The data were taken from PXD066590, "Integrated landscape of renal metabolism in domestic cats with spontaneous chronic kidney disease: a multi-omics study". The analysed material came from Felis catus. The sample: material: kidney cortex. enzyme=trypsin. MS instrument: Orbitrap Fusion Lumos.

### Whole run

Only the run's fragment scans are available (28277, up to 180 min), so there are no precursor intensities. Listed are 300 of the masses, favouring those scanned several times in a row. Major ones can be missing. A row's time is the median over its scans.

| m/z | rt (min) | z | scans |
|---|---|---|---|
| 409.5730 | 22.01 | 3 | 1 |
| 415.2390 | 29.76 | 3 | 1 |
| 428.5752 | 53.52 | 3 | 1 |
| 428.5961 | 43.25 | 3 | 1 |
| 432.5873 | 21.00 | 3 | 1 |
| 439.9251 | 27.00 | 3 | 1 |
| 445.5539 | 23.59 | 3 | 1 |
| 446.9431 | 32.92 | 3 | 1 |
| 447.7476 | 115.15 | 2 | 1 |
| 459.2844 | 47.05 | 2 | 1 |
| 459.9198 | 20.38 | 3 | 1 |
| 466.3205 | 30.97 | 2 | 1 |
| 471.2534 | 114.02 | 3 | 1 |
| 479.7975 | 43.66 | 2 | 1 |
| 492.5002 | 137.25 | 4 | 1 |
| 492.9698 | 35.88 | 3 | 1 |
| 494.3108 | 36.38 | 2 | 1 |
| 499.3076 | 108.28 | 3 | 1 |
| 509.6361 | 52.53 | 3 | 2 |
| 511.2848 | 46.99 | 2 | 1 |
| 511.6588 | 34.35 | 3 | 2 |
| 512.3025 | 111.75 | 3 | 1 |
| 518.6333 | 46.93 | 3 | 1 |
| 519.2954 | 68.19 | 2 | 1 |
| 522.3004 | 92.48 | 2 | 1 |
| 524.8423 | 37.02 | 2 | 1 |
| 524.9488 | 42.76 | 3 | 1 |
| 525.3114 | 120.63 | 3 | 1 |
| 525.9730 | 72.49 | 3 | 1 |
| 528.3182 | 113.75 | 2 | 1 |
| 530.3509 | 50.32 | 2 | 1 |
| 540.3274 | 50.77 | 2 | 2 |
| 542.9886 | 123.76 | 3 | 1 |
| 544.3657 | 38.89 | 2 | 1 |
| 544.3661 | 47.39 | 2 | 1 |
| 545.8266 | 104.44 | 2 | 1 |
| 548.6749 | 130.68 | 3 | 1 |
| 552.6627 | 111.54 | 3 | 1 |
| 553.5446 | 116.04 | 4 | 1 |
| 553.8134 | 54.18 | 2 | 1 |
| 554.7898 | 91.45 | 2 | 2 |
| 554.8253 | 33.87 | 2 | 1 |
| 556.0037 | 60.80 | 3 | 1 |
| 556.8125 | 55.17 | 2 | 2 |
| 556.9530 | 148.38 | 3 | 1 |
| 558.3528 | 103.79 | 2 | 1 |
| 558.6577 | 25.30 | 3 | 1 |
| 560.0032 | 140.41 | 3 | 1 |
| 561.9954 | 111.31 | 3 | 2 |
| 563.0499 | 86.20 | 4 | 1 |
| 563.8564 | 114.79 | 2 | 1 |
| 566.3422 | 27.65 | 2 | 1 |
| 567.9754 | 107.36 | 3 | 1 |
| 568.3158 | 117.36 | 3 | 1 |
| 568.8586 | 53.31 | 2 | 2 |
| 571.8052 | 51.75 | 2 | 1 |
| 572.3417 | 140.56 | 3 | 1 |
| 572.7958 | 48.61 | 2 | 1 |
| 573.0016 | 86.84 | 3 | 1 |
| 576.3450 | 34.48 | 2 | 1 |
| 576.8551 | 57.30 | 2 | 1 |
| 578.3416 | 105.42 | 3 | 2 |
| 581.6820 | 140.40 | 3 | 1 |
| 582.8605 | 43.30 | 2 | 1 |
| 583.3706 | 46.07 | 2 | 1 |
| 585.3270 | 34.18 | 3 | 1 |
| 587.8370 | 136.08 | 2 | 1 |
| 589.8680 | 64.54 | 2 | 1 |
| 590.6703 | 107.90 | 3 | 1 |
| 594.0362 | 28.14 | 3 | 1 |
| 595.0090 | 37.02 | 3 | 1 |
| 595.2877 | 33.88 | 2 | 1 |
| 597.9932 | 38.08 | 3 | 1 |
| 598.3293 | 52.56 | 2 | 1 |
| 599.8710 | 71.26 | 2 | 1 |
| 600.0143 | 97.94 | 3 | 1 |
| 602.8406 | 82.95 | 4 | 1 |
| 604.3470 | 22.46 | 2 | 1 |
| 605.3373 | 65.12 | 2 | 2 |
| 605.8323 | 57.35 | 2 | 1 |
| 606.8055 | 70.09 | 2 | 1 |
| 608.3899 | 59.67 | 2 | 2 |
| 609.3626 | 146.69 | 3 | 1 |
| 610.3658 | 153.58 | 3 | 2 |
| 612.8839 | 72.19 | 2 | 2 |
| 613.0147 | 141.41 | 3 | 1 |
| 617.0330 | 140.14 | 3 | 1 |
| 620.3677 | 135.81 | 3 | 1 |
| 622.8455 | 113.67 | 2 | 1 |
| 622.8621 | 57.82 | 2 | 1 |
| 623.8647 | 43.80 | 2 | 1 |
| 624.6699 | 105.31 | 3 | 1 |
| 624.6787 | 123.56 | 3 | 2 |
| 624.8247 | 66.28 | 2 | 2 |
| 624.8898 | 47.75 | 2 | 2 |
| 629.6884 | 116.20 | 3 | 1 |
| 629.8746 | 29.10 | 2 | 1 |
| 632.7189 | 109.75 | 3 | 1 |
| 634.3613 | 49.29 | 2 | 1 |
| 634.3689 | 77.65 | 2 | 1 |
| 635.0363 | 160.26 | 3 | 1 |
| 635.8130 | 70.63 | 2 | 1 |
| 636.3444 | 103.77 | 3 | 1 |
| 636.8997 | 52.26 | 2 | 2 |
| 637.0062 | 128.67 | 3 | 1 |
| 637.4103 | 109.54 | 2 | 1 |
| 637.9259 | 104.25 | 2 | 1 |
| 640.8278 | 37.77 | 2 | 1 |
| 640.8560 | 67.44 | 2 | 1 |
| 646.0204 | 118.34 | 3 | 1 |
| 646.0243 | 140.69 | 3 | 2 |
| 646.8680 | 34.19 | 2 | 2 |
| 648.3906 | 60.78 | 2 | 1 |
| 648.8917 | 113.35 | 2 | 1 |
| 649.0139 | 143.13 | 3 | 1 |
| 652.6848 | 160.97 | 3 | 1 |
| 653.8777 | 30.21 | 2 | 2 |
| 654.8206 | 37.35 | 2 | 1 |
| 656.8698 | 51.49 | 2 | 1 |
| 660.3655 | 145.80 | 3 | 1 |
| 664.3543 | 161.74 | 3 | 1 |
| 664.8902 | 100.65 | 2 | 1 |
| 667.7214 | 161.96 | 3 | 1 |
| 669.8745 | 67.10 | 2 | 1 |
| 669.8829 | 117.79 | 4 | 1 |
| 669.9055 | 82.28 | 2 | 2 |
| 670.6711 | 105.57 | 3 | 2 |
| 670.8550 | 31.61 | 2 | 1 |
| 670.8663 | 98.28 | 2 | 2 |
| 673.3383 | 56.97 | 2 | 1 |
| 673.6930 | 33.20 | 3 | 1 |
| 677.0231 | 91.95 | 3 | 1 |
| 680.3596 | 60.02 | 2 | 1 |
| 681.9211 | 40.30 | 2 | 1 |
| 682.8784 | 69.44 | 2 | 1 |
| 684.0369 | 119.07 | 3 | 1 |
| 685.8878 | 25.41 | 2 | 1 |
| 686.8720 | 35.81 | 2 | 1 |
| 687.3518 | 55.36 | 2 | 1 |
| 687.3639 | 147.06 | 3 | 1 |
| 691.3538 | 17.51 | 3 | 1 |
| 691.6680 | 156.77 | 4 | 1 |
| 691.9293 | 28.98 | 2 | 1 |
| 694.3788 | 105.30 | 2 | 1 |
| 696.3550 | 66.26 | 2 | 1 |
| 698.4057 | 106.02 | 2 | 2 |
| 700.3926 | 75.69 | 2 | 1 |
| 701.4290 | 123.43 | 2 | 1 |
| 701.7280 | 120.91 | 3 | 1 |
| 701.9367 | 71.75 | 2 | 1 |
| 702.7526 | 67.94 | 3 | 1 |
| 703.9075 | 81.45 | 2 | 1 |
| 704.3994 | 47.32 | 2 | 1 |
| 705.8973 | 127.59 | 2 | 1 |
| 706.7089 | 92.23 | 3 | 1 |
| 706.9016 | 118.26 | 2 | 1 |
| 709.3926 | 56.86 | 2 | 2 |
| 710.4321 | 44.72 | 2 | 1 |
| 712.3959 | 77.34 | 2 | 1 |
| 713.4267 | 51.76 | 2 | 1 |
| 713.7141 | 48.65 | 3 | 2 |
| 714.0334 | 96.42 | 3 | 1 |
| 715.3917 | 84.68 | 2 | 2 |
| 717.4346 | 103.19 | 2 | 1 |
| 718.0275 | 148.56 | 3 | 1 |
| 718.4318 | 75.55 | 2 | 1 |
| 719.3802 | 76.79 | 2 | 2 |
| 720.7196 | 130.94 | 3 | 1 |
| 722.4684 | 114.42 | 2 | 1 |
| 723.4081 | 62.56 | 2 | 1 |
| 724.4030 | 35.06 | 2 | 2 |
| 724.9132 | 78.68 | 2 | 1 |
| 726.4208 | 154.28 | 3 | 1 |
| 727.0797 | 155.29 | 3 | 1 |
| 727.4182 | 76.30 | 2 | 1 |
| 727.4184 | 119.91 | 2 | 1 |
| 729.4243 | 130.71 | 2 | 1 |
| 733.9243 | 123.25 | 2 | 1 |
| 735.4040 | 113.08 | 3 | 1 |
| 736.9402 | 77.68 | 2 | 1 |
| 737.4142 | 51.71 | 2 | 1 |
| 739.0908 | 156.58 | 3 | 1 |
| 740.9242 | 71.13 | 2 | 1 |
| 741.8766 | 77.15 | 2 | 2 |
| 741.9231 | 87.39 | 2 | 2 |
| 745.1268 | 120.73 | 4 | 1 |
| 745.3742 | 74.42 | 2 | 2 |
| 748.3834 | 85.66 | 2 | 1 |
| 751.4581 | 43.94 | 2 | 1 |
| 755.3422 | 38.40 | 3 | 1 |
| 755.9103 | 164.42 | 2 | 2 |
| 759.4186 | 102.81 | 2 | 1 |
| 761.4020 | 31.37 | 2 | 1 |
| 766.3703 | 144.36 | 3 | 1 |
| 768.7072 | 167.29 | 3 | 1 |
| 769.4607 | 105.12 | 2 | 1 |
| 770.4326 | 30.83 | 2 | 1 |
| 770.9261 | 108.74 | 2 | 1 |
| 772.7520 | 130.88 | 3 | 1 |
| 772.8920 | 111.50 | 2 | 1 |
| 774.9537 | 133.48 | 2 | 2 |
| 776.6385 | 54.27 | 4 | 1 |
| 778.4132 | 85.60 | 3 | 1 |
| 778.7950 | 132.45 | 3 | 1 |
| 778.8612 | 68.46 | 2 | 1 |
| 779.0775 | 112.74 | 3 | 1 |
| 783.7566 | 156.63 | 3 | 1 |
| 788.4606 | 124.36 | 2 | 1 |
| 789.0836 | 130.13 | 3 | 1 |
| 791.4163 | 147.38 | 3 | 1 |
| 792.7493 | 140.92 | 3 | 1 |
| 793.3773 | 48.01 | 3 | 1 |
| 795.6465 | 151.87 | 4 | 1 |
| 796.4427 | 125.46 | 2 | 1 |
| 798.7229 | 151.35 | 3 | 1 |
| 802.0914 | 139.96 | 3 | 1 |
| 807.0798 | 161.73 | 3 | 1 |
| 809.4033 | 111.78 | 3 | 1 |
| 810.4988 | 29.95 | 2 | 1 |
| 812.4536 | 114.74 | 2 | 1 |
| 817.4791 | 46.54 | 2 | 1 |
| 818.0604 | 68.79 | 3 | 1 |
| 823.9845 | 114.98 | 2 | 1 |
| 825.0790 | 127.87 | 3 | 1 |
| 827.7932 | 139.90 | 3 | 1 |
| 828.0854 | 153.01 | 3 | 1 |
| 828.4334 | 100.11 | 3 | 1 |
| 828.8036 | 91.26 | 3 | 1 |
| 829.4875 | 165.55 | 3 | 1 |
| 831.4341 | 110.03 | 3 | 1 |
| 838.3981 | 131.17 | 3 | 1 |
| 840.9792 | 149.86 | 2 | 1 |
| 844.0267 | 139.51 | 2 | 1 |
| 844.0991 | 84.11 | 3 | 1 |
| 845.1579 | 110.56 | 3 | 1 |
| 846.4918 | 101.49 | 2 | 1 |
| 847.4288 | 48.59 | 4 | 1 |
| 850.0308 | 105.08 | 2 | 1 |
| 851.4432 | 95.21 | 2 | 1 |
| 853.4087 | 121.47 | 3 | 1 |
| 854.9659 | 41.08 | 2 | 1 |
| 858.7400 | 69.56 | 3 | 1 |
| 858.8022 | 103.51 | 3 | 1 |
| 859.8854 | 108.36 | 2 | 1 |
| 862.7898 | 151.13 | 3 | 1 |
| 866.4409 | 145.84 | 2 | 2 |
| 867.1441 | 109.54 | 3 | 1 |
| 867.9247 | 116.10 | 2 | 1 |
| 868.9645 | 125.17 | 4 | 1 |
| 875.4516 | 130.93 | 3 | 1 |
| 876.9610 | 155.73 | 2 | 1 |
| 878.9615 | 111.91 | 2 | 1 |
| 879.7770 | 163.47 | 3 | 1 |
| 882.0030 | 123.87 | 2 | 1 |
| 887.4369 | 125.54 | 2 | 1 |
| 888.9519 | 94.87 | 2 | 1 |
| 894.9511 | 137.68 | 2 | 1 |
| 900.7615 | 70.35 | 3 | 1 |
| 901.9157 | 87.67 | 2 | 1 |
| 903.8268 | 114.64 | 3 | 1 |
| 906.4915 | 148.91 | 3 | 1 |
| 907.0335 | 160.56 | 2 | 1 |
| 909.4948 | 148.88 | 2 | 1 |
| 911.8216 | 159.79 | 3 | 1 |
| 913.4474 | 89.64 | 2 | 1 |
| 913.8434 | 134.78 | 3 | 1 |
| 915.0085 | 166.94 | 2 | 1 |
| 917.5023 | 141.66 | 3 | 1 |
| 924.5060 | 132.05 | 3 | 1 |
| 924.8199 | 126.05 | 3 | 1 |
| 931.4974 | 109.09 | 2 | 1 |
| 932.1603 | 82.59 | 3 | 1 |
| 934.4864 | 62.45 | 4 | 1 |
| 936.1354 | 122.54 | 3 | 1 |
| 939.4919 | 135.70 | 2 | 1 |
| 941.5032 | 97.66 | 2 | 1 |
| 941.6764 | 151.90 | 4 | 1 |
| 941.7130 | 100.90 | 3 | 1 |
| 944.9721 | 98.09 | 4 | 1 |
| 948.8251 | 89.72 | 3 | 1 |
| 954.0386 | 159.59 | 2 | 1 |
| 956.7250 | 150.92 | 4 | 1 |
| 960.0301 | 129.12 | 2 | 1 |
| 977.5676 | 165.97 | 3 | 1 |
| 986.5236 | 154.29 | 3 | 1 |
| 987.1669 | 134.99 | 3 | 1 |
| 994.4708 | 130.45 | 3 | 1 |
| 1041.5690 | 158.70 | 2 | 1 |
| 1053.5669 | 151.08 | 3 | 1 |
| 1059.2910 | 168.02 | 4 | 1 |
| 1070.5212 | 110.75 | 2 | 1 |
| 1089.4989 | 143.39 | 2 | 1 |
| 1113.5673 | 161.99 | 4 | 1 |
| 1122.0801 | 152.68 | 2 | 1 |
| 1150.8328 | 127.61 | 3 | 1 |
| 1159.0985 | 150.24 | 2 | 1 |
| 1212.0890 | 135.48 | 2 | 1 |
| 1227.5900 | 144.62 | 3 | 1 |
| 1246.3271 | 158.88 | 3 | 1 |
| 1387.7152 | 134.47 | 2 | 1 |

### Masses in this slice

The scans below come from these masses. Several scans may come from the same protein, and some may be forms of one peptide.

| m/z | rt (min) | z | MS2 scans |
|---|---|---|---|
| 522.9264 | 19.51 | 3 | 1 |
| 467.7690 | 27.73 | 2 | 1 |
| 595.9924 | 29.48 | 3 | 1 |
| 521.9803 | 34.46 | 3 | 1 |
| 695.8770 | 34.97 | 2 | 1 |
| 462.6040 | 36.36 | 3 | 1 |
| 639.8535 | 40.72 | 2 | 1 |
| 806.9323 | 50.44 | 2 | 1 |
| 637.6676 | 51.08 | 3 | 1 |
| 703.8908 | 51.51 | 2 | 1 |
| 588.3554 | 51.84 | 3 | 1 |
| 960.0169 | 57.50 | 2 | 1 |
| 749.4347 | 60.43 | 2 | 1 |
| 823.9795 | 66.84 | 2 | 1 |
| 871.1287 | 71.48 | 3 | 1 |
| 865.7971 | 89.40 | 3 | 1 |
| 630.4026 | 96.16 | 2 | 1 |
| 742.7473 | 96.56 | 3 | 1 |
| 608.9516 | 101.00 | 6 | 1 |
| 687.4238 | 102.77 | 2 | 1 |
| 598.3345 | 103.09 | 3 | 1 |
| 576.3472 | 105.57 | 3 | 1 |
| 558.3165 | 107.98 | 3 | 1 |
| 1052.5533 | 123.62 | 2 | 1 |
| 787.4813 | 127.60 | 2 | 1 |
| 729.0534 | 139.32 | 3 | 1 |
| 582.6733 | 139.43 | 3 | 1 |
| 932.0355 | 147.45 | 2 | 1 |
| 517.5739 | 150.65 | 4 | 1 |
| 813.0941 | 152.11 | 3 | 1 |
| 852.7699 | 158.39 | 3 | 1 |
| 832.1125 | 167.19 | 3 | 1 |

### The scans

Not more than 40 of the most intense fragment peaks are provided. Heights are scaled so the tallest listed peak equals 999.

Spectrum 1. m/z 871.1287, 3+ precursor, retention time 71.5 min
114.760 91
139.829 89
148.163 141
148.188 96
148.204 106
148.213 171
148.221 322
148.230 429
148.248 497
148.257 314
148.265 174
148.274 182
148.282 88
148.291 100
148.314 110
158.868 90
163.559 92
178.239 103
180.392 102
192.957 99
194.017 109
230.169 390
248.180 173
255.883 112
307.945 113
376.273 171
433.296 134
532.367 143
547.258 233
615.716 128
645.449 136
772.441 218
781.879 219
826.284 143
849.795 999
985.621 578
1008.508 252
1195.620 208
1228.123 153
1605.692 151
Sequence: (+229.16)-DSDSM(+15.99)ETEEK(+229.16)PGSVLVGK(+229.16)
Match confidence: fairly confident
From: 26S proteasome non-ATPase regulatory subunit 1 (PSMD1, A0ABI7YI52)
Peak identities: 376.273 is y1 | 433.296 is y2 | 532.367 is y3 | 645.449 is y4 | 985.621 is y8 | 547.258 is b3 | 849.795 is p-64^3 | 230.169 is tag ion

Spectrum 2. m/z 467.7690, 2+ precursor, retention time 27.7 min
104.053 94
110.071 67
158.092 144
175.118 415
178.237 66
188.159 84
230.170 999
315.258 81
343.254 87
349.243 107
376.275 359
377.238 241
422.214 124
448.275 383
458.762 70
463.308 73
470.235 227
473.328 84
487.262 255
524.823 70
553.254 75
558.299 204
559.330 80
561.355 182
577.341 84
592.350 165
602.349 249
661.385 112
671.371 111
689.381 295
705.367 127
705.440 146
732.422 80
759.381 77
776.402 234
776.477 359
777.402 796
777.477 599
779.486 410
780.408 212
Sequence: (+229.16)-FAPGSAR
Match confidence: confident
From: Cytochrome P450 family 4 subfamily A member 11 (CYP4A11, A0ABI7ZPL5)
Peak identities: 175.118 is y1 | 487.262 is y5 | 558.299 is y6 | 377.238 is b1 | 448.275 is b2 | 602.349 is b4 | 689.381 is b5 | 158.092 is y1-17 | 470.235 is y5-17 | 671.371 is b5-18 | 349.243 is a1 | 661.385 is a5 | 458.762 is p-18^2 | 230.170 is tag ion

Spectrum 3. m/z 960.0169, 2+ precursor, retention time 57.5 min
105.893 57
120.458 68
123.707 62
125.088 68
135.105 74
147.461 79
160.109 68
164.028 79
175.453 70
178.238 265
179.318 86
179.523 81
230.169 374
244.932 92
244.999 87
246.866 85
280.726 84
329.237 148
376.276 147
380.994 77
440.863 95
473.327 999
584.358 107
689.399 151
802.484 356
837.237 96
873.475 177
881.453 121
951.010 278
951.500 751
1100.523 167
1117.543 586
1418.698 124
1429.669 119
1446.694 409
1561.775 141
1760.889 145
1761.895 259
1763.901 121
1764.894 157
Sequence: (+229.16)-VWSRDEDISEPK(+229.16)
Match confidence: confident
From: DSBA-like thioredoxin domain-containing protein (GSTK1, A0ABI7Y9V5)
Peak identities: 376.276 is y1 | 473.327 is y2 | 689.399 is y4 | 802.484 is y5 | 329.237 is b1 | 873.475 is b5 | 1117.543 is b7 | 1446.694 is b10 | 584.358 is y3-18 | 1100.523 is b7-17 | 1429.669 is b10-17 | 1418.698 is a10 | 951.010 is p-18^2 | 951.500 is p-17^2 | 230.169 is tag ion

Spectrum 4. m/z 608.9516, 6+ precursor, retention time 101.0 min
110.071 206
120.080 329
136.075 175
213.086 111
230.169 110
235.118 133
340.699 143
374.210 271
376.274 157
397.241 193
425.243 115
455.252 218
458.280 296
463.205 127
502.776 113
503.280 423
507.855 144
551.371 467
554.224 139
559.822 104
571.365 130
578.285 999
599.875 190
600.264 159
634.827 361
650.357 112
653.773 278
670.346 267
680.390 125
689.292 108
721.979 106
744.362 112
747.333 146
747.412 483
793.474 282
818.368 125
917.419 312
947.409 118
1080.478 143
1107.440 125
Sequence: (+229.16)-LDIHSGGMDLAFPHHENEIAQC(+57.02)EAFHQC(+57.02)R
Match confidence: confident
From: cysteine--tRNA ligase (CARS2, A0ABI7WHH2)
Peak identities: 463.205 is y3 | 600.264 is y4 | 747.333 is y5 | 818.368 is y6 | 947.409 is y7 | 1107.440 is y8 | 554.224 is y8^2 | 653.773 is y10^2 | 689.292 is y16^3 | 458.280 is b2 | 571.365 is b3 | 455.252 is b7^2 | 578.285 is b9^2 | 634.827 is b10^2 | 670.346 is b11^2 | 235.118 is internal PH | 110.071 is H immonium | 120.080 is F immonium | 230.169 is tag ion

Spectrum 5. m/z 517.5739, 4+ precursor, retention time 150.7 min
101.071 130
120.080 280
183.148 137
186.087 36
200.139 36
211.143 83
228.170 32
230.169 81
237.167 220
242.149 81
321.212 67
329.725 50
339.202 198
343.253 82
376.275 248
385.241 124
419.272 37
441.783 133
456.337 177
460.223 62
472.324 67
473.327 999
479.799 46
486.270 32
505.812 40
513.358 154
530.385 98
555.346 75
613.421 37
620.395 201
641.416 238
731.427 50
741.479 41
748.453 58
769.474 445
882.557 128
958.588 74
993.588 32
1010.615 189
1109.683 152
Sequence: (+229.16)-LLGQQIQVPIQFPK(+229.16)
Match confidence: confident
From: DSBA-like thioredoxin domain-containing protein (GSTK1, A0ABI7Y9V5)
Peak identities: 376.275 is y1 | 473.327 is y2 | 237.167 is y2^2 | 620.395 is y3 | 748.453 is y4 | 958.588 is y6 | 479.799 is y6^2 | 343.253 is b1 | 456.337 is b2 | 513.358 is b3 | 641.416 is b4 | 769.474 is b5 | 882.557 is b6 | 1010.615 is b7 | 1109.683 is b8 | 731.427 is y4-17 | 993.588 is b7-17 | 613.421 is a4 | 741.479 is a5 | 183.148 is internal PI-28 | 186.087 is internal GQ | 211.143 is internal PI | 242.149 is internal QI | 339.202 is internal PIQ | 486.270 is internal PIQF | 101.071 is Q immonium | 120.080 is F immonium | 230.169 is tag ion

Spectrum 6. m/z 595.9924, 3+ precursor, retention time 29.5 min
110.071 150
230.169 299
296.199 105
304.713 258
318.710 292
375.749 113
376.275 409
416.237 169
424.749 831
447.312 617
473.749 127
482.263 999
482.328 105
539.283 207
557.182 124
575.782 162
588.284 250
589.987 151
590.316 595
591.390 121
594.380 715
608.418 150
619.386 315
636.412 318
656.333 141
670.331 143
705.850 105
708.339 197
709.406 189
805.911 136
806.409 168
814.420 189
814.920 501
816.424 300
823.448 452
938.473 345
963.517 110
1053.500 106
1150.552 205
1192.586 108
Sequence: (+229.16)-RLHPDDNDFAK(+229.16)
Match confidence: confident
From: Lipocalin/cytosolic fatty-acid binding domain-containing protein (LOC109496317, A0ABI7VUI2)
Peak identities: 376.275 is y1 | 447.312 is y2 | 594.380 is y3 | 709.406 is y4 | 823.448 is y5 | 938.473 is y6 | 1053.500 is y7 | 1150.552 is y8 | 575.782 is y8^2 | 636.412 is b3 | 318.710 is b3^2 | 424.749 is b5^2 | 963.517 is b6 | 482.263 is b6^2 | 539.283 is b7^2 | 1192.586 is b8 | 670.331 is b9^2 | 705.850 is b10^2 | 482.328 is b2-17 | 619.386 is b3-17 | 416.237 is b5-17^2 | 473.749 is b6-17^2 | 588.284 is b8-17^2 | 608.418 is a3 | 589.987 is p-18^3 | 590.316 is p-17^3 | 557.182 is internal PDDND | 110.071 is H immonium | 230.169 is tag ion

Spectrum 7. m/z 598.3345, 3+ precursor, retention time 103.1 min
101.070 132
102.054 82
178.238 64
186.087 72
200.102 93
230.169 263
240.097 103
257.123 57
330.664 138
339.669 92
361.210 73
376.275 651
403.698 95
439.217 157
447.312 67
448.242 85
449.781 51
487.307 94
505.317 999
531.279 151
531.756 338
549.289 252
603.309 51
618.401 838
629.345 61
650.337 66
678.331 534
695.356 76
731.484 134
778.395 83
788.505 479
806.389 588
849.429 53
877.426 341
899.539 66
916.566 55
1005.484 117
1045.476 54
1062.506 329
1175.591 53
Sequence: (+229.16)-MSTEQAQGLLEK(+229.16)
Match confidence: confident
From: DSBA-like thioredoxin domain-containing protein (GSTK1, A0ABI7Y9V5)
Peak identities: 376.275 is y1 | 505.317 is y2 | 618.401 is y3 | 731.484 is y4 | 788.505 is y5 | 916.566 is y6 | 361.210 is b1 | 448.242 is b2 | 549.289 is b3 | 678.331 is b4 | 806.389 is b5 | 877.426 is b6 | 1005.484 is b7 | 1062.506 is b8 | 1175.591 is b9 | 487.307 is y2-18 | 899.539 is y6-17 | 449.781 is y6-18^2 | 531.279 is b3-18 | 1045.476 is b8-17 | 650.337 is a4 | 778.395 is a5 | 849.429 is a6 | 186.087 is internal QG | 200.102 is internal QA | 257.123 is internal AQG | 101.070 is Q immonium | 102.054 is E immonium | 230.169 is tag ion

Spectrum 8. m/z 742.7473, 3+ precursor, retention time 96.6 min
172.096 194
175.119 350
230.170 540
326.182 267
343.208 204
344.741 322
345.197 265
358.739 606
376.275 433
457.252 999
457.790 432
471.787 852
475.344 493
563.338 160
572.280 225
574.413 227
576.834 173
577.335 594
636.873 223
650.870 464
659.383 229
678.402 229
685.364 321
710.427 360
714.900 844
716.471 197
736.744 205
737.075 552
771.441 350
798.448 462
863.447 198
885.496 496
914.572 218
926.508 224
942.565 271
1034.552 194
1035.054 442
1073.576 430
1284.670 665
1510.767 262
Sequence: (+229.16)-K(+229.16)EPEPNFQLLDNPAR
Match confidence: confident
From: 26S proteasome non-ATPase regulatory subunit 1 (PSMD1, A0ABI7YI52)
Peak identities: 175.119 is y1 | 343.208 is y3 | 457.252 is y4 | 572.280 is y5 | 685.364 is y6 | 798.448 is y7 | 926.508 is y8 | 1073.576 is y9 | 1284.670 is y11 | 1510.767 is y13 | 716.471 is b2 | 358.739 is b2^2 | 942.565 is b4 | 471.787 is b4^2 | 577.335 is b6^2 | 650.870 is b7^2 | 714.900 is b8^2 | 771.441 is b9^2 | 885.496 is b11^2 | 326.182 is y3-17 | 914.572 is a4 | 736.744 is p-18^3 | 737.075 is p-17^3 | 230.170 is tag ion

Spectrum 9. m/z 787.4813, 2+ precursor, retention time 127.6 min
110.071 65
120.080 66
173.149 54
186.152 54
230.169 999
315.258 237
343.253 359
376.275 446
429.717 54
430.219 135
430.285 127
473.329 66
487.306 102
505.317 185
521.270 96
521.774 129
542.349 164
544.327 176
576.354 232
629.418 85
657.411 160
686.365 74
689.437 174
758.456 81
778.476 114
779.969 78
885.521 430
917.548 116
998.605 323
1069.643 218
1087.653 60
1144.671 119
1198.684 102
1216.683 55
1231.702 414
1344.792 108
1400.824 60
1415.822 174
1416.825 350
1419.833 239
Sequence: (+229.16)-ISGGLEVLAEK(+229.16)
Match confidence: confident
From: Acidic leucine-rich nuclear phosphoprotein 32 family member (ANP32A, A0ABI7Z2A4)
Peak identities: 376.275 is y1 | 505.317 is y2 | 576.354 is y3 | 689.437 is y4 | 917.548 is y6 | 1087.653 is y8 | 1144.671 is y9 | 1231.702 is y10 | 343.253 is b1 | 430.285 is b2 | 487.306 is b3 | 544.327 is b4 | 657.411 is b5 | 885.521 is b7 | 998.605 is b8 | 1069.643 is b9 | 1198.684 is b10 | 315.258 is a1 | 629.418 is a5 | 778.476 is p-18^2 | 230.169 is tag ion

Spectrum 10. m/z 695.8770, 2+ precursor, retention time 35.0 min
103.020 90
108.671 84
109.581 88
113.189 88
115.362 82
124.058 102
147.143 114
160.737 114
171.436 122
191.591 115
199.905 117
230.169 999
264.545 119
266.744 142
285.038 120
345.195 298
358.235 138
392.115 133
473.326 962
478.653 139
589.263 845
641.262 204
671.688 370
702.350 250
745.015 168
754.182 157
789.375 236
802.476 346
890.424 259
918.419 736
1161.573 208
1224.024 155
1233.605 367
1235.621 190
Compared with scan 3, this peptide measures about 528.28 Da lighter. The peaks in common include that scan's y2 and y5. Shifted by that mass: scan 3's b5 to 345.195 (b1 here), b7 to 589.263 (b3 here), b10 to 918.419 (b6 here).
Sequence: (+229.16)-DEDISEPK(+229.16)
Match confidence: confident
From: DSBA-like thioredoxin domain-containing protein (GSTK1, A0ABI7Y9V5)
Peak identities: 473.326 is y2 | 802.476 is y5 | 345.195 is b1 | 589.263 is b3 | 702.350 is b4 | 789.375 is b5 | 918.419 is b6 | 890.424 is a6 | 230.169 is tag ion

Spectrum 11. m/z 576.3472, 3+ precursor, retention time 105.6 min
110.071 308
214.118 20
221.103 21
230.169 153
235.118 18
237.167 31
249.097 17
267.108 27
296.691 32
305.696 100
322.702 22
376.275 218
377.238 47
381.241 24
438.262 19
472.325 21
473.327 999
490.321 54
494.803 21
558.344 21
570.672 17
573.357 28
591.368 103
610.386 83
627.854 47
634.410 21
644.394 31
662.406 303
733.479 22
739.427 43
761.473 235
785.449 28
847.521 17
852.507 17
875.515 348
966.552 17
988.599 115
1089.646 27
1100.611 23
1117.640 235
Sequence: (+229.16)-FLTAVNLEHPK(+229.16)
Match confidence: confident
From: DSBA-like thioredoxin domain-containing protein (GSTK1, A0ABI7Y9V5)
Peak identities: 376.275 is y1 | 473.327 is y2 | 237.167 is y2^2 | 610.386 is y3 | 305.696 is y3^2 | 739.427 is y4 | 852.507 is y5 | 966.552 is y6 | 377.238 is b1 | 490.321 is b2 | 591.368 is b3 | 662.406 is b4 | 761.473 is b5 | 875.515 is b6 | 988.599 is b7 | 1117.640 is b8 | 627.854 is b9^2 | 573.357 is b3-18 | 644.394 is b4-18 | 1100.611 is b8-17 | 634.410 is a4 | 733.479 is a5 | 847.521 is a6 | 1089.646 is a8 | 570.672 is p-17^3 | 214.118 is internal VN | 235.118 is internal HP | 249.097 is internal EH-18 | 267.108 is internal EH | 110.071 is H immonium | 230.169 is tag ion

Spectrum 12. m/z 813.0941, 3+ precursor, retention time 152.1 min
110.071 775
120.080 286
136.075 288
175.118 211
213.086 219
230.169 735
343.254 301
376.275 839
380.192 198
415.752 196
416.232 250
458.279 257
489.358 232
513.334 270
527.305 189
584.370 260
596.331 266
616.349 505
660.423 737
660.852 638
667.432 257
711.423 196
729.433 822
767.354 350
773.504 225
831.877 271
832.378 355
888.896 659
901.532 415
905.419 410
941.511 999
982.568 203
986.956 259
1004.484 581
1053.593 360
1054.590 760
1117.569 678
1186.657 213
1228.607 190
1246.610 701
Sequence: (+229.16)-ADLSIPDLHEIVTEELEER
Match confidence: confident
From: Rap-GAP domain-containing protein (RALGAPB, A0ABI7YIC5)
Peak identities: 175.118 is y1 | 905.419 is y7 | 1004.484 is y8 | 1117.569 is y9 | 1246.610 is y10 | 416.232 is b2 | 616.349 is b4 | 729.433 is b5 | 941.511 is b7 | 1054.590 is b8 | 596.331 is b9^2 | 660.852 is b10^2 | 1228.607 is y10-18 | 711.423 is b5-18 | 213.086 is internal PD | 380.192 is internal LHE | 110.071 is H immonium | 230.169 is tag ion

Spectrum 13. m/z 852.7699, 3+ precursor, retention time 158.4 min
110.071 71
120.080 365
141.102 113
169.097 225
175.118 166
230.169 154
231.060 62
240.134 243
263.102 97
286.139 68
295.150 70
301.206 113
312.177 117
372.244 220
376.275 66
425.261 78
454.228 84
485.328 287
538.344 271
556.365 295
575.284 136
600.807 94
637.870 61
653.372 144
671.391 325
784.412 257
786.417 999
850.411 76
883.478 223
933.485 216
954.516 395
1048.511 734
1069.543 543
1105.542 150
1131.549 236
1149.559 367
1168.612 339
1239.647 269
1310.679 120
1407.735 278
Sequence: (+229.16)-AALADDFDTPAAVDAVMDLIHR
Match confidence: confident
From: cysteine--tRNA ligase (CARS2, A0ABI7WHH2)
Peak identities: 175.118 is y1 | 312.177 is y2 | 425.261 is y3 | 538.344 is y4 | 653.372 is y5 | 784.412 is y6 | 883.478 is y7 | 954.516 is y8 | 1069.543 is y9 | 1168.612 is y10 | 1239.647 is y11 | 1310.679 is y12 | 1407.735 is y13 | 301.206 is b1 | 372.244 is b2 | 485.328 is b3 | 556.365 is b4 | 671.391 is b5 | 786.417 is b6 | 933.485 is b7 | 1048.511 is b8 | 1149.559 is b9 | 295.150 is y2-17 | 1131.549 is b9-18 | 141.102 is internal PA-28 | 169.097 is internal PA | 231.060 is internal DD | 240.134 is internal PAA | 263.102 is internal DF | 286.139 is internal AVD | 454.228 is internal PAAVD | 110.071 is H immonium | 120.080 is F immonium | 230.169 is tag ion

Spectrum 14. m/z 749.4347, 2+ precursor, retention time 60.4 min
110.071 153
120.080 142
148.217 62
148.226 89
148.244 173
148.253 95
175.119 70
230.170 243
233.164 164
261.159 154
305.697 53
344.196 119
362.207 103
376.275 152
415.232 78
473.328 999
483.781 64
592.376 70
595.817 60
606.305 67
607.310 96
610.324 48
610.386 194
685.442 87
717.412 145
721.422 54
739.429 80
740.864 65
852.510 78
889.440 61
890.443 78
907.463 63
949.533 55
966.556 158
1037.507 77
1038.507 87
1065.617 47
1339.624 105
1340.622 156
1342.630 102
Relative to scan 11, the neutral mass is about 229.16 Da lighter. The peaks in common include that scan's y1, y2, y3, y4, y5 and y6. Moved by the same mass: that scan's b2 to 261.159, b3 to 362.207.
Sequence: FLTAVNLEHPK(+229.16)
Match confidence: confident
From: DSBA-like thioredoxin domain-containing protein (GSTK1, A0ABI7Y9V5)
Peak identities: 376.275 is y1 | 473.328 is y2 | 610.386 is y3 | 739.429 is y4 | 852.510 is y5 | 966.556 is y6 | 483.781 is y6^2 | 1065.617 is y7 | 261.159 is b2 | 362.207 is b3 | 592.376 is y3-18 | 721.422 is y4-18 | 949.533 is y6-17 | 344.196 is b3-18 | 415.232 is b4-18 | 233.164 is a2 | 110.071 is H immonium | 120.080 is F immonium | 230.170 is tag ion

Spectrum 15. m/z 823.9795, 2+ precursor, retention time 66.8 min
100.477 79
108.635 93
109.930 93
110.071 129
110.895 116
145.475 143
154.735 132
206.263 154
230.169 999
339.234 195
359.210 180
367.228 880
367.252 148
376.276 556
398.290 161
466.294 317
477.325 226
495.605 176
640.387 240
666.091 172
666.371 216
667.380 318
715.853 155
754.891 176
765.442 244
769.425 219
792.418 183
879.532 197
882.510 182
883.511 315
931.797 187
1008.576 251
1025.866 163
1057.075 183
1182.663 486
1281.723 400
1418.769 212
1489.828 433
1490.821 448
Sequence: (+229.16)-HVAEVLEYTK(+229.16)
Match confidence: confident
From: Eukaryotic translation initiation factor 2 subunit 1 (EIF2S1, A0ABI8AB23)
Peak identities: 376.276 is y1 | 477.325 is y2 | 640.387 is y3 | 769.425 is y4 | 882.510 is y5 | 367.228 is b1 | 466.294 is b2 | 666.371 is b4 | 765.442 is b5 | 339.234 is a1 | 110.071 is H immonium | 230.169 is tag ion

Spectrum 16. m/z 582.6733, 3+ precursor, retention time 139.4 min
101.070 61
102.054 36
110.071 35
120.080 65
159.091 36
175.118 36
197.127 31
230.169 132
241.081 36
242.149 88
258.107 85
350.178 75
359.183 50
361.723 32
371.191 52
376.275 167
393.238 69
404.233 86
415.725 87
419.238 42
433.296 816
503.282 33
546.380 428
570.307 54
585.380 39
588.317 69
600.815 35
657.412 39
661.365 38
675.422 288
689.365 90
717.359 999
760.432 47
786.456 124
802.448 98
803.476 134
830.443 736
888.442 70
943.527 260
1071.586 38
Sequence: (+229.16)-SSPSEILQELGK(+229.16)
Match confidence: confident
From: glutaminase (GLS, A0ABI7ZHV7)
Peak identities: 376.275 is y1 | 433.296 is y2 | 546.380 is y3 | 675.422 is y4 | 803.476 is y5 | 404.233 is b2 | 588.317 is b4 | 717.359 is b5 | 830.443 is b6 | 943.527 is b7 | 1071.586 is b8 | 657.412 is y4-18 | 786.456 is y5-17 | 393.238 is y5-18^2 | 570.307 is b4-18 | 689.365 is a5 | 802.448 is a6 | 242.149 is internal LQ | 258.107 is internal QE | 371.191 is internal LQE | 101.070 is Q immonium | 102.054 is E immonium | 230.169 is tag ion

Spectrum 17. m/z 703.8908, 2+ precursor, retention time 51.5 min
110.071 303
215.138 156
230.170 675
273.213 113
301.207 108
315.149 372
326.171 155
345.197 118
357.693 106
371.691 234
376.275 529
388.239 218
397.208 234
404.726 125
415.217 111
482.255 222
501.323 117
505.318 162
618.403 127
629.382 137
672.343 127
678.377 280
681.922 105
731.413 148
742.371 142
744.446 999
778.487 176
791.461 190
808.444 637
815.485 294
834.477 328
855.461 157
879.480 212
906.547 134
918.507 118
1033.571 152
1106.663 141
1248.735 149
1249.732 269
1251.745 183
Sequence: no reliable match
Seems to contain ions of: (+229.16)-ASLQSTTLK(+229.16) (2+), giving 376.275 is y1 | 388.239 is b2 | 501.323 is b3 | 629.382 is b4 | 778.487 is y5 | 906.547 is y6 | 918.507 is b7 | 1106.663 is y8

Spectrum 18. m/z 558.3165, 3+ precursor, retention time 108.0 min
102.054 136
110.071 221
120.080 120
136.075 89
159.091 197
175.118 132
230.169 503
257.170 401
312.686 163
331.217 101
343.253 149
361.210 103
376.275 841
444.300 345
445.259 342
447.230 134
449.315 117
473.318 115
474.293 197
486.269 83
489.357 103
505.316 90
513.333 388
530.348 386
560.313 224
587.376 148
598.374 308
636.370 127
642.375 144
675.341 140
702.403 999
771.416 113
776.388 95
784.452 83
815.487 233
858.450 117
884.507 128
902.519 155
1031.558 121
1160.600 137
Sequence: (+229.16)-MLLDLSEEHK(+229.16)
Match confidence: confident
From: COMM domain containing 2 (COMMD2, A0ABI7Y8C0)
Peak identities: 376.275 is y1 | 513.333 is y2 | 257.170 is y2^2 | 642.375 is y3 | 771.416 is y4 | 858.450 is y5 | 486.269 is y6^2 | 361.210 is b1 | 474.293 is b2 | 587.376 is b3 | 702.403 is b4 | 815.487 is b5 | 902.519 is b6 | 1031.558 is b7 | 1160.600 is b8 | 312.686 is y3-18^2 | 884.507 is b6-18 | 102.054 is E immonium | 110.071 is H immonium | 230.169 is tag ion
Another precursor seems to contribute: (+229.16)-TLPGWNTDISNAR (3+), giving 175.118 is y1 | 444.300 is b2 | 447.230 is y4 | 560.313 is y5 | 598.374 is b4 | 675.341 is y6 | 776.388 is y7 | 784.452 is b5

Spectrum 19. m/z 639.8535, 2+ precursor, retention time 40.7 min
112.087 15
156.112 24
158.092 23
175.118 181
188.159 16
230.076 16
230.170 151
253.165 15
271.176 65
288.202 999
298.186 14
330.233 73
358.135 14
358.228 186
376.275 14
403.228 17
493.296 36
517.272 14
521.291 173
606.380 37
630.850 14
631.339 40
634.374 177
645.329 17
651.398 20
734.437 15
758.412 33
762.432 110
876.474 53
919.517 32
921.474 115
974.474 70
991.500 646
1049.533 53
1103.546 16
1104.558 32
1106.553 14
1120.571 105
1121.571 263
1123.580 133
Sequence: (+229.16)-QYLQNDIR
Match confidence: confident
From: DSBA-like thioredoxin domain-containing protein (GSTK1, A0ABI7Y9V5)
Peak identities: 175.118 is y1 | 288.202 is y2 | 403.228 is y3 | 517.272 is y4 | 645.329 is y5 | 758.412 is y6 | 921.474 is y7 | 358.228 is b1 | 521.291 is b2 | 634.374 is b3 | 762.432 is b4 | 876.474 is b5 | 991.500 is b6 | 158.092 is y1-17 | 271.176 is y2-17 | 974.474 is b6-17 | 330.233 is a1 | 493.296 is a2 | 606.380 is a3 | 734.437 is a4 | 630.850 is p-18^2 | 631.339 is p-17^2 | 230.076 is internal ND | 358.135 is internal QND | 112.087 is R-17 immonium | 230.170 is tag ion

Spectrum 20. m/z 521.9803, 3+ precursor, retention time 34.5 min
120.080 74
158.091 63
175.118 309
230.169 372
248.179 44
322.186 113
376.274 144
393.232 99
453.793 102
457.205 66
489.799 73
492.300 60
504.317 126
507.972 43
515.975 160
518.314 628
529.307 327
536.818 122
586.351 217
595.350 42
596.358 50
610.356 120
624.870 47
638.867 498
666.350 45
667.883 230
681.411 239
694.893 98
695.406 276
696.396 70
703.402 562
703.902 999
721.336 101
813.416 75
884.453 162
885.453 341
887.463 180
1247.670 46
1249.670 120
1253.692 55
Sequence: (+229.16)-YVGK(+229.16)EPSGLR
Match confidence: confident
From: glutaminase (GLS, A0ABI7ZHV7)
Peak identities: 175.118 is y1 | 529.307 is y5 | 536.818 is y8^2 | 586.351 is y9^2 | 393.232 is b1 | 492.300 is b2 | 453.793 is b4^2 | 518.314 is b5^2 | 610.356 is b7^2 | 638.867 is b8^2 | 695.406 is b9^2 | 158.091 is y1-17 | 515.975 is p-18^3 | 230.169 is tag ion

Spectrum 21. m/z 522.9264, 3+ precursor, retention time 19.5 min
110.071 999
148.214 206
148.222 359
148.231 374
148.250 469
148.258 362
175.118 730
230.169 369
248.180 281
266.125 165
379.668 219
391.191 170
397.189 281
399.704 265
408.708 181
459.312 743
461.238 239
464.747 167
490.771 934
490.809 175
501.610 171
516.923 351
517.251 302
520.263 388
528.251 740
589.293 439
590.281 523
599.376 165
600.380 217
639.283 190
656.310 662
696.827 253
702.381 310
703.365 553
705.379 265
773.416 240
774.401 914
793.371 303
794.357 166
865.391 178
Sequence: (+229.16)-AC(+57.02)Q(+0.98)IAHQHTDR
Match confidence: fairly confident
From: Cytochrome P450 family 4 subfamily A member 11 (CYP4A11, A0ABI7ZPL5)
Peak identities: 175.118 is y1 | 391.191 is y3 | 528.251 is y4 | 656.310 is y5 | 793.371 is y6 | 397.189 is y6^2 | 461.238 is b2 | 590.281 is b3 | 703.365 is b4 | 774.401 is b5 | 520.263 is b7^2 | 696.827 is b10^2 | 639.283 is y5-17 | 516.923 is p-18^3 | 517.251 is p-17^3 | 266.125 is internal HQ | 110.071 is H immonium | 230.169 is tag ion

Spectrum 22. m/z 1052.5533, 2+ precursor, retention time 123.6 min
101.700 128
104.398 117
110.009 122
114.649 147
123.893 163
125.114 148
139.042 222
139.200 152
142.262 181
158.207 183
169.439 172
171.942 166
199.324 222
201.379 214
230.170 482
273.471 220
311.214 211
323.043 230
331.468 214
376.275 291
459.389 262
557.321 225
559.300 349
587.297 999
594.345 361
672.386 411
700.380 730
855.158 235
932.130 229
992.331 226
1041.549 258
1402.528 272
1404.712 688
Sequence: (+229.16)-ENNIPEENLIDMSK(+229.16)
Match confidence: fairly confident
From: Lipocalin/cytosolic fatty-acid binding domain-containing protein (LOC109496317, A0ABI7VUI2)
Peak identities: 376.275 is y1 | 594.345 is y3 | 1404.712 is y10 | 587.297 is b3 | 700.380 is b4 | 559.300 is a3 | 672.386 is a4 | 230.170 is tag ion

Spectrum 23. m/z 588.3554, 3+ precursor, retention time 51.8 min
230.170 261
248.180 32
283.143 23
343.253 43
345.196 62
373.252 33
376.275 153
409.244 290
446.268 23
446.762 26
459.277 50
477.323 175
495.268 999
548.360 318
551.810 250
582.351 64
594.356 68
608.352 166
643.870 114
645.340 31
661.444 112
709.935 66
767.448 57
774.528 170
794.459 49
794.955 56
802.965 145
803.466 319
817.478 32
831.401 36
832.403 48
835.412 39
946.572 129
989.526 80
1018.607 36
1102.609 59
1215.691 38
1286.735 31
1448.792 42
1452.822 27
Sequence: (+229.16)-DK(+229.16)DGDLIATK(+229.16)
Match confidence: confident
From: Calumenin (CALU, A0ABI7WYY8)
Peak identities: 376.275 is y1 | 477.323 is y2 | 548.360 is y3 | 661.444 is y4 | 774.528 is y5 | 946.572 is y7 | 709.935 is y9^2 | 345.196 is b1 | 817.478 is b3 | 409.244 is b3^2 | 989.526 is b5 | 495.268 is b5^2 | 1102.609 is b6 | 551.810 is b6^2 | 1215.691 is b7 | 608.352 is b7^2 | 1286.735 is b8 | 643.870 is b8^2 | 582.351 is p-18^3 | 645.340 is internal K(+229.16)DGD | 230.170 is tag ion

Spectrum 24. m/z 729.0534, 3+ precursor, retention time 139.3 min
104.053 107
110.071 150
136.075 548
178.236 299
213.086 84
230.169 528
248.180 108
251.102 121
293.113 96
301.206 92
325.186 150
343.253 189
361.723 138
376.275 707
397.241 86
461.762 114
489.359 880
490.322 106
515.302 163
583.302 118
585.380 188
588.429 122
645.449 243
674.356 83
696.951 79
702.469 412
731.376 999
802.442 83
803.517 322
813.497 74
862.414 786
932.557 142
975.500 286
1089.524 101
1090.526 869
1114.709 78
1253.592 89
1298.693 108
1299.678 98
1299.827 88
Sequence: (+229.16)-AVDTDMIDYETGGVLK(+229.16)
Match confidence: confident
From: nucleoside diphosphate phosphatase (ENTPD5, A0ABI8A8Q8)
Peak identities: 376.275 is y1 | 489.359 is y2 | 588.429 is y3 | 645.449 is y4 | 702.469 is y5 | 803.517 is y6 | 932.557 is y7 | 301.206 is b1 | 515.302 is b3 | 731.376 is b5 | 862.414 is b6 | 975.500 is b7 | 1090.526 is b8 | 1253.592 is b9 | 293.113 is internal YE | 104.053 is M immonium | 136.075 is Y immonium | 230.169 is tag ion

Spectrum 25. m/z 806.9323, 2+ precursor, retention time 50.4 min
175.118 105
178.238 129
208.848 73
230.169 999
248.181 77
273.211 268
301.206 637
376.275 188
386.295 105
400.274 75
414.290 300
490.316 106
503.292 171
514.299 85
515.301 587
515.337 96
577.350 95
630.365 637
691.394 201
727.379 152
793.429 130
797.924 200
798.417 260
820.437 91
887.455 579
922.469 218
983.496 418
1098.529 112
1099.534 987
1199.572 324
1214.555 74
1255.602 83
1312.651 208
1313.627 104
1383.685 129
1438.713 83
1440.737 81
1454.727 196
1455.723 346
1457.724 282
Sequence: (+229.16)-ALTDYENSNK(+229.16)
Match confidence: confident
From: Sorting nexin 5 (SNX5, A0ABI7VXB1)
Peak identities: 376.275 is y1 | 490.316 is y2 | 577.350 is y3 | 691.394 is y4 | 820.437 is y5 | 983.496 is y6 | 1098.529 is y7 | 1199.572 is y8 | 1312.651 is y9 | 301.206 is b1 | 414.290 is b2 | 515.337 is b3 | 630.365 is b4 | 793.429 is b5 | 922.469 is b6 | 273.211 is a1 | 386.295 is a2 | 797.924 is p-18^2 | 798.417 is p-17^2 | 230.169 is tag ion
Another precursor seems to contribute: (+229.16)-AVDPDSPAEASGLR (2+), giving 175.118 is y1 | 400.274 is b2 | 503.292 is y5 | 515.301 is b3 | 727.379 is b5 | 887.455 is y9 | 1099.534 is y11 | 1214.555 is y12 | 1313.627 is y13

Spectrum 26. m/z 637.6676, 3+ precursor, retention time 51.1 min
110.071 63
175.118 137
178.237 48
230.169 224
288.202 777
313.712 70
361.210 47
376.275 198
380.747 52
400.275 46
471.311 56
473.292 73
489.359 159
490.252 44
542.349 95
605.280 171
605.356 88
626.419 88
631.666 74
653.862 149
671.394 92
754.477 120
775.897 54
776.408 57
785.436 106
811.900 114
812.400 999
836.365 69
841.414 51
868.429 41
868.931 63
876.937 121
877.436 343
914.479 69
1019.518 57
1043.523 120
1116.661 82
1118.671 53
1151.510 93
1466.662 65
Sequence: (+229.16)-MEDGSSLSDK(+229.16)DLR
Match confidence: confident
From: a variant or close relative of Cytochrome P450 family 4 subfamily A member 11 (CYP4A11, A0ABI7ZPL5)
Peak identities: 175.118 is y1 | 288.202 is y2 | 380.747 is y4^2 | 653.862 is y10^2 | 775.897 is y12^2 | 361.210 is b1 | 490.252 is b2 | 605.280 is b3 | 836.365 is b6 | 1151.510 is b9 | 812.400 is b11^2 | 631.666 is p-18^3 | 473.292 is internal DK(+229.16) | 230.169 is tag ion

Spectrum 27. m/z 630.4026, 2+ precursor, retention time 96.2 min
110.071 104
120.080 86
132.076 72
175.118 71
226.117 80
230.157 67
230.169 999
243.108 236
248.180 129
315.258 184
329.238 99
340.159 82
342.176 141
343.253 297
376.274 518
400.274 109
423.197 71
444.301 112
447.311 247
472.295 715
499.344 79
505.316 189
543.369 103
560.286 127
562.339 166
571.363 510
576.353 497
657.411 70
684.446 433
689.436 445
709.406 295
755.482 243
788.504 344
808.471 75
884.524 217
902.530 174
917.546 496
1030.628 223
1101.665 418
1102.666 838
Sequence: (+229.16)-LEVIAEK(+229.16)
Match confidence: tentative
Other candidates: (+229.16)-LEVLAEK(+229.16), tentative
From: Acidic leucine-rich nuclear phosphoprotein 32 family member (ANP32A, A0ABI7Z2A4)
Peak identities (top candidate): 376.274 is y1 | 505.316 is y2 | 576.353 is y3 | 689.436 is y4 | 788.504 is y5 | 917.546 is y6 | 343.253 is b1 | 472.295 is b2 | 571.363 is b3 | 684.446 is b4 | 755.482 is b5 | 884.524 is b6 | 315.258 is a1 | 444.301 is a2 | 543.369 is a3 | 230.169 is tag ion

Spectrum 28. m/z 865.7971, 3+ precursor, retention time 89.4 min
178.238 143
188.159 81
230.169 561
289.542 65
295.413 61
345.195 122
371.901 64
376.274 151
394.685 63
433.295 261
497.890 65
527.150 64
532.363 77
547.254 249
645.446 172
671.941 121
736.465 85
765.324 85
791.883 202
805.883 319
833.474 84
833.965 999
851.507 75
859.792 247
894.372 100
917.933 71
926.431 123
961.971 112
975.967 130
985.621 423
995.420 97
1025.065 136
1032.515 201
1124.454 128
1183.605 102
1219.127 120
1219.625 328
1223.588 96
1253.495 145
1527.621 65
Against scan 1, this peptide measures about 15.99 Da lighter. Recurring here: scan 1's b3, y1, y2, y3, y4 and y8.
Sequence: (+229.16)-DSDSMETEEK(+229.16)PGSVLVGK(+229.16)
Match confidence: confident
From: 26S proteasome non-ATPase regulatory subunit 1 (PSMD1, A0ABI7YI52)
Peak identities: 376.274 is y1 | 433.295 is y2 | 532.363 is y3 | 645.446 is y4 | 985.621 is y8 | 671.941 is y9^2 | 736.465 is y10^2 | 851.507 is y12^2 | 1025.065 is y15^2 | 345.195 is b1 | 547.254 is b3 | 765.324 is b5 | 894.372 is b6 | 995.420 is b7 | 1124.454 is b8 | 1253.495 is b9 | 805.883 is b10^2 | 926.431 is b13^2 | 975.967 is b14^2 | 1032.515 is b15^2 | 859.792 is p-18^3 | 230.169 is tag ion

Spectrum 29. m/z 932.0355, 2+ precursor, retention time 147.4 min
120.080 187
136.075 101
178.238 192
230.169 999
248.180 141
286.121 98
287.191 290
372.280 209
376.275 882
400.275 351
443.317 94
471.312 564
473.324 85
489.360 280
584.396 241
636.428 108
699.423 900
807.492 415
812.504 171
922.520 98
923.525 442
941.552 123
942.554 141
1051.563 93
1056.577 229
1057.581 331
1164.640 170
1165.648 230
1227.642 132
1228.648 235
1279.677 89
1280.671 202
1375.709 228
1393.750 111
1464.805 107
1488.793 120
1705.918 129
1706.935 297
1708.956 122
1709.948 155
Sequence: (+229.16)-GLALDLEDGNFIK(+229.16)
Match confidence: confident
From: 5'-nucleotidase domain containing 1 (NT5DC1, A0ABI7XHP1)
Peak identities: 376.275 is y1 | 489.360 is y2 | 636.428 is y3 | 807.492 is y5 | 922.520 is y6 | 1051.563 is y7 | 1164.640 is y8 | 1279.677 is y9 | 287.191 is b1 | 400.275 is b2 | 471.312 is b3 | 584.396 is b4 | 699.423 is b5 | 812.504 is b6 | 941.552 is b7 | 1056.577 is b8 | 1227.642 is b10 | 372.280 is a2 | 443.317 is a3 | 923.525 is p-17^2 | 120.080 is F immonium | 230.169 is tag ion | 942.554 is b7 isotope | 1165.648 is y8 isotope

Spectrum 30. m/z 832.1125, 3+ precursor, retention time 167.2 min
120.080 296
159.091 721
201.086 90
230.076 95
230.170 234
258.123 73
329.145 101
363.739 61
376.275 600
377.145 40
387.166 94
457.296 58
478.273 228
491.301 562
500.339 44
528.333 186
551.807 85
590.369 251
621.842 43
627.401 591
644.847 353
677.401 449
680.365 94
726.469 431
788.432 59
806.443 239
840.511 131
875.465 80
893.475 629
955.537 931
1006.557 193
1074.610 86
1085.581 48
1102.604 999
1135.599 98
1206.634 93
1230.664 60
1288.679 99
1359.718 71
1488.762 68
Sequence: (+229.16)-LNAVVNDFWAEISESVDK(+229.16)
Match confidence: confident
From: 26S proteasome non-ATPase regulatory subunit 1 (PSMD1, A0ABI7YI52)
Peak identities: 376.275 is y1 | 491.301 is y2 | 590.369 is y3 | 677.401 is y4 | 806.443 is y5 | 893.475 is y6 | 1006.557 is y7 | 1135.599 is y8 | 1206.634 is y9 | 457.296 is b2 | 528.333 is b3 | 627.401 is b4 | 726.469 is b5 | 840.511 is b6 | 955.537 is b7 | 1102.604 is b8 | 1288.679 is b9 | 1359.718 is b10 | 1488.762 is b11 | 788.432 is y5-18 | 875.465 is y6-18 | 1085.581 is b8-17 | 500.339 is a3 | 1074.610 is a8 | 201.086 is internal AE | 230.076 is internal ND | 258.123 is internal WA | 329.145 is internal VND | 377.145 is internal NDF | 387.166 is internal WAE | 120.080 is F immonium | 159.091 is W immonium | 230.170 is tag ion

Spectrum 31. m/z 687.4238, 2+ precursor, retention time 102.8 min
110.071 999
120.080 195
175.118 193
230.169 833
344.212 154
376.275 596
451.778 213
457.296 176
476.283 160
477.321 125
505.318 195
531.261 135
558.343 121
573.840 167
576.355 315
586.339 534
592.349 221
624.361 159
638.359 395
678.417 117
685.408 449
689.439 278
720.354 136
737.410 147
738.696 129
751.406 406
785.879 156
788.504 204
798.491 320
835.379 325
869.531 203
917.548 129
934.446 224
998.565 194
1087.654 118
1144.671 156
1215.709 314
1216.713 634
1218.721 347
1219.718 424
Against scan 9, this peptide measures about 200.12 Da lighter. Recurring here: that scan's y1, y2, y3, y4, y6 and y8. Shifted by that mass: that scan's b4 to 344.212 (b2 here), b5 to 457.296 (b3 here), b7 to 685.408 (b5 here), b8 to 798.491 (b6 here), b9 to 869.531 (b7 here).
Sequence: (+229.16)-GGLEVLAEK(+229.16)
Match confidence: confident
From: Acidic leucine-rich nuclear phosphoprotein 32 family member (ANP32A, A0ABI7Z2A4)
Peak identities: 376.275 is y1 | 505.318 is y2 | 576.355 is y3 | 689.439 is y4 | 788.504 is y5 | 917.548 is y6 | 1087.654 is y8 | 344.212 is b2 | 457.296 is b3 | 586.339 is b4 | 685.408 is b5 | 798.491 is b6 | 869.531 is b7 | 998.565 is b8 | 558.343 is y3-18 | 678.417 is p-18^2 | 230.169 is tag ion

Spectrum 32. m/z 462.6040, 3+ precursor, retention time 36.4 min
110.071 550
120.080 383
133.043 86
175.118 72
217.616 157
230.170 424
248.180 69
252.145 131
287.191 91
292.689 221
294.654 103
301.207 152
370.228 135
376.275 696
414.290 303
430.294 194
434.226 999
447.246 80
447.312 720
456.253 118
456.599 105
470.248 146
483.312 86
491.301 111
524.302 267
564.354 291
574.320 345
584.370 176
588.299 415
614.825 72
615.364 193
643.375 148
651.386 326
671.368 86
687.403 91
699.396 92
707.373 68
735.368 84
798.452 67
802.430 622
Sequence: (+229.16)-AIC(+57.02)LDHAK(+229.16)
Match confidence: confident
From: ubiquitinyl hydrolase 1 (USP9X, A0ABI7VT63)
Peak identities: 376.275 is y1 | 447.312 is y2 | 584.370 is y3 | 292.689 is y3^2 | 699.396 is y4 | 301.207 is b1 | 414.290 is b2 | 574.320 is b3 | 687.403 is b4 | 802.430 is b5 | 470.248 is b6^2 | 456.599 is p-18^3 | 110.071 is H immonium | 133.043 is C(cam) immonium | 230.170 is tag ion

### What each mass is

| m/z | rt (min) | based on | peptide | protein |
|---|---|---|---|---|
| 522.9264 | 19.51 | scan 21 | (+229.16)-AC(+57.02)Q(+0.98)IAHQHTDR | CYP4A11 |
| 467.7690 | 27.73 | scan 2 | (+229.16)-FAPGSAR | CYP4A11 |
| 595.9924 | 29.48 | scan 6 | (+229.16)-RLHPDDNDFAK(+229.16) | Lipocalin/cytosolic fatty-acid binding domain-containing protein (A0ABI7VUI2) |
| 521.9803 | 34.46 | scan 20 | (+229.16)-YVGK(+229.16)EPSGLR | GLS |
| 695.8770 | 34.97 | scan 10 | (+229.16)-DEDISEPK(+229.16) | GSTK1 |
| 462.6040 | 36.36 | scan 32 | (+229.16)-AIC(+57.02)LDHAK(+229.16) | USP9X |
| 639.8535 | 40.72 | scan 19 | (+229.16)-QYLQNDIR | GSTK1 |
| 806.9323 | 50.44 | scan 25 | (+229.16)-ALTDYENSNK(+229.16) | SNX5 |
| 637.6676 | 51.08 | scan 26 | (+229.16)-MEDGSSLSDK(+229.16)DLR | a variant or close relative of CYP4A11 |
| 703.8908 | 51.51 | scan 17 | unassigned | - |
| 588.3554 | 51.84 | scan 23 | (+229.16)-DK(+229.16)DGDLIATK(+229.16) | CALU |
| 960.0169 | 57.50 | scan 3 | (+229.16)-VWSRDEDISEPK(+229.16) | GSTK1 |
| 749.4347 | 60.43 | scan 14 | FLTAVNLEHPK(+229.16) | GSTK1 |
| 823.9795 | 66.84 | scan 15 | (+229.16)-HVAEVLEYTK(+229.16) | EIF2S1 |
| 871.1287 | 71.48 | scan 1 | (+229.16)-DSDSM(+15.99)ETEEK(+229.16)PGSVLVGK(+229.16) | PSMD1 |
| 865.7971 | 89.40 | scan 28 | (+229.16)-DSDSMETEEK(+229.16)PGSVLVGK(+229.16) | PSMD1 |
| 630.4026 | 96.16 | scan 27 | (+229.16)-LEVIAEK(+229.16) (I or L uncertain) | ANP32A |
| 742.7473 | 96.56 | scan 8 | (+229.16)-K(+229.16)EPEPNFQLLDNPAR | PSMD1 |
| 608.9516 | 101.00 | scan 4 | (+229.16)-LDIHSGGMDLAFPHHENEIAQC(+57.02)EAFHQC(+57.02)R | CARS2 |
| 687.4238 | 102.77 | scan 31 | (+229.16)-GGLEVLAEK(+229.16) | ANP32A |
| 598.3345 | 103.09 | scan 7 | (+229.16)-MSTEQAQGLLEK(+229.16) | GSTK1 |
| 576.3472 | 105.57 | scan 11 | (+229.16)-FLTAVNLEHPK(+229.16) | GSTK1 |
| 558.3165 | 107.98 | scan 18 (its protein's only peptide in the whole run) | (+229.16)-MLLDLSEEHK(+229.16) | COMMD2 (rests on one peptide) |
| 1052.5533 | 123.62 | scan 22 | (+229.16)-ENNIPEENLIDMSK(+229.16) | Lipocalin/cytosolic fatty-acid binding domain-containing protein (A0ABI7VUI2) |
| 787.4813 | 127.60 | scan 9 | (+229.16)-ISGGLEVLAEK(+229.16) | ANP32A |
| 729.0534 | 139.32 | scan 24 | (+229.16)-AVDTDMIDYETGGVLK(+229.16) | ENTPD5 |
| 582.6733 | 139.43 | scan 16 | (+229.16)-SSPSEILQELGK(+229.16) | GLS |
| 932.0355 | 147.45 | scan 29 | (+229.16)-GLALDLEDGNFIK(+229.16) | NT5DC1 |
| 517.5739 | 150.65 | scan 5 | (+229.16)-LLGQQIQVPIQFPK(+229.16) | GSTK1 |
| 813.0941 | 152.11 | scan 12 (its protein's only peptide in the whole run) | (+229.16)-ADLSIPDLHEIVTEELEER | RALGAPB (rests on one peptide) |
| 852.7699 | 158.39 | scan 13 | (+229.16)-AALADDFDTPAAVDAVMDLIHR | CARS2 |
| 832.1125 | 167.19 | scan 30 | (+229.16)-LNAVVNDFWAEISESVDK(+229.16) | PSMD1 |

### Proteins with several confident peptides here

- Scans 1, 8, 28 and 30: 3 peptides of 26S proteasome non-ATPase regulatory subunit 1 (PSMD1, A0ABI7YI52). These scans cover residues 27-44, 293-310 and 882-896 of its 966 residues.
- Scans 2, 21 and 26: 3 peptides of Cytochrome P450 family 4 subfamily A member 11 (CYP4A11, A0ABI7ZPL5) or of its close relatives.
- Scans 3, 5, 7, 10, 11, 14 and 19: 6 peptides of DSBA-like thioredoxin domain-containing protein (GSTK1, A0ABI7Y9V5). These scans cover residues 64-85, 102-112, 125-136 and 147-158 of its 437 residues.
- Scans 4 and 13: 2 peptides of cysteine--tRNA ligase (CARS2, A0ABI7WHH2). These scans cover residues 457-485 and 634-655 of its 786 residues.
- Scans 6 and 22: 2 peptides of Lipocalin/cytosolic fatty-acid binding domain-containing protein (LOC109496317, A0ABI7VUI2). These scans cover residues 156-166 and 173-186 of its 200 residues.
- Scans 9, 27 and 31: 3 peptides of Acidic leucine-rich nuclear phosphoprotein 32 family member (ANP32A, A0ABI7Z2A4). These scans cover residues 153-163 of its 326 residues.
- Scans 16 and 20: 2 peptides of glutaminase (GLS, A0ABI7ZHV7). These scans cover residues 74-85 and 311-320 of its 672 residues.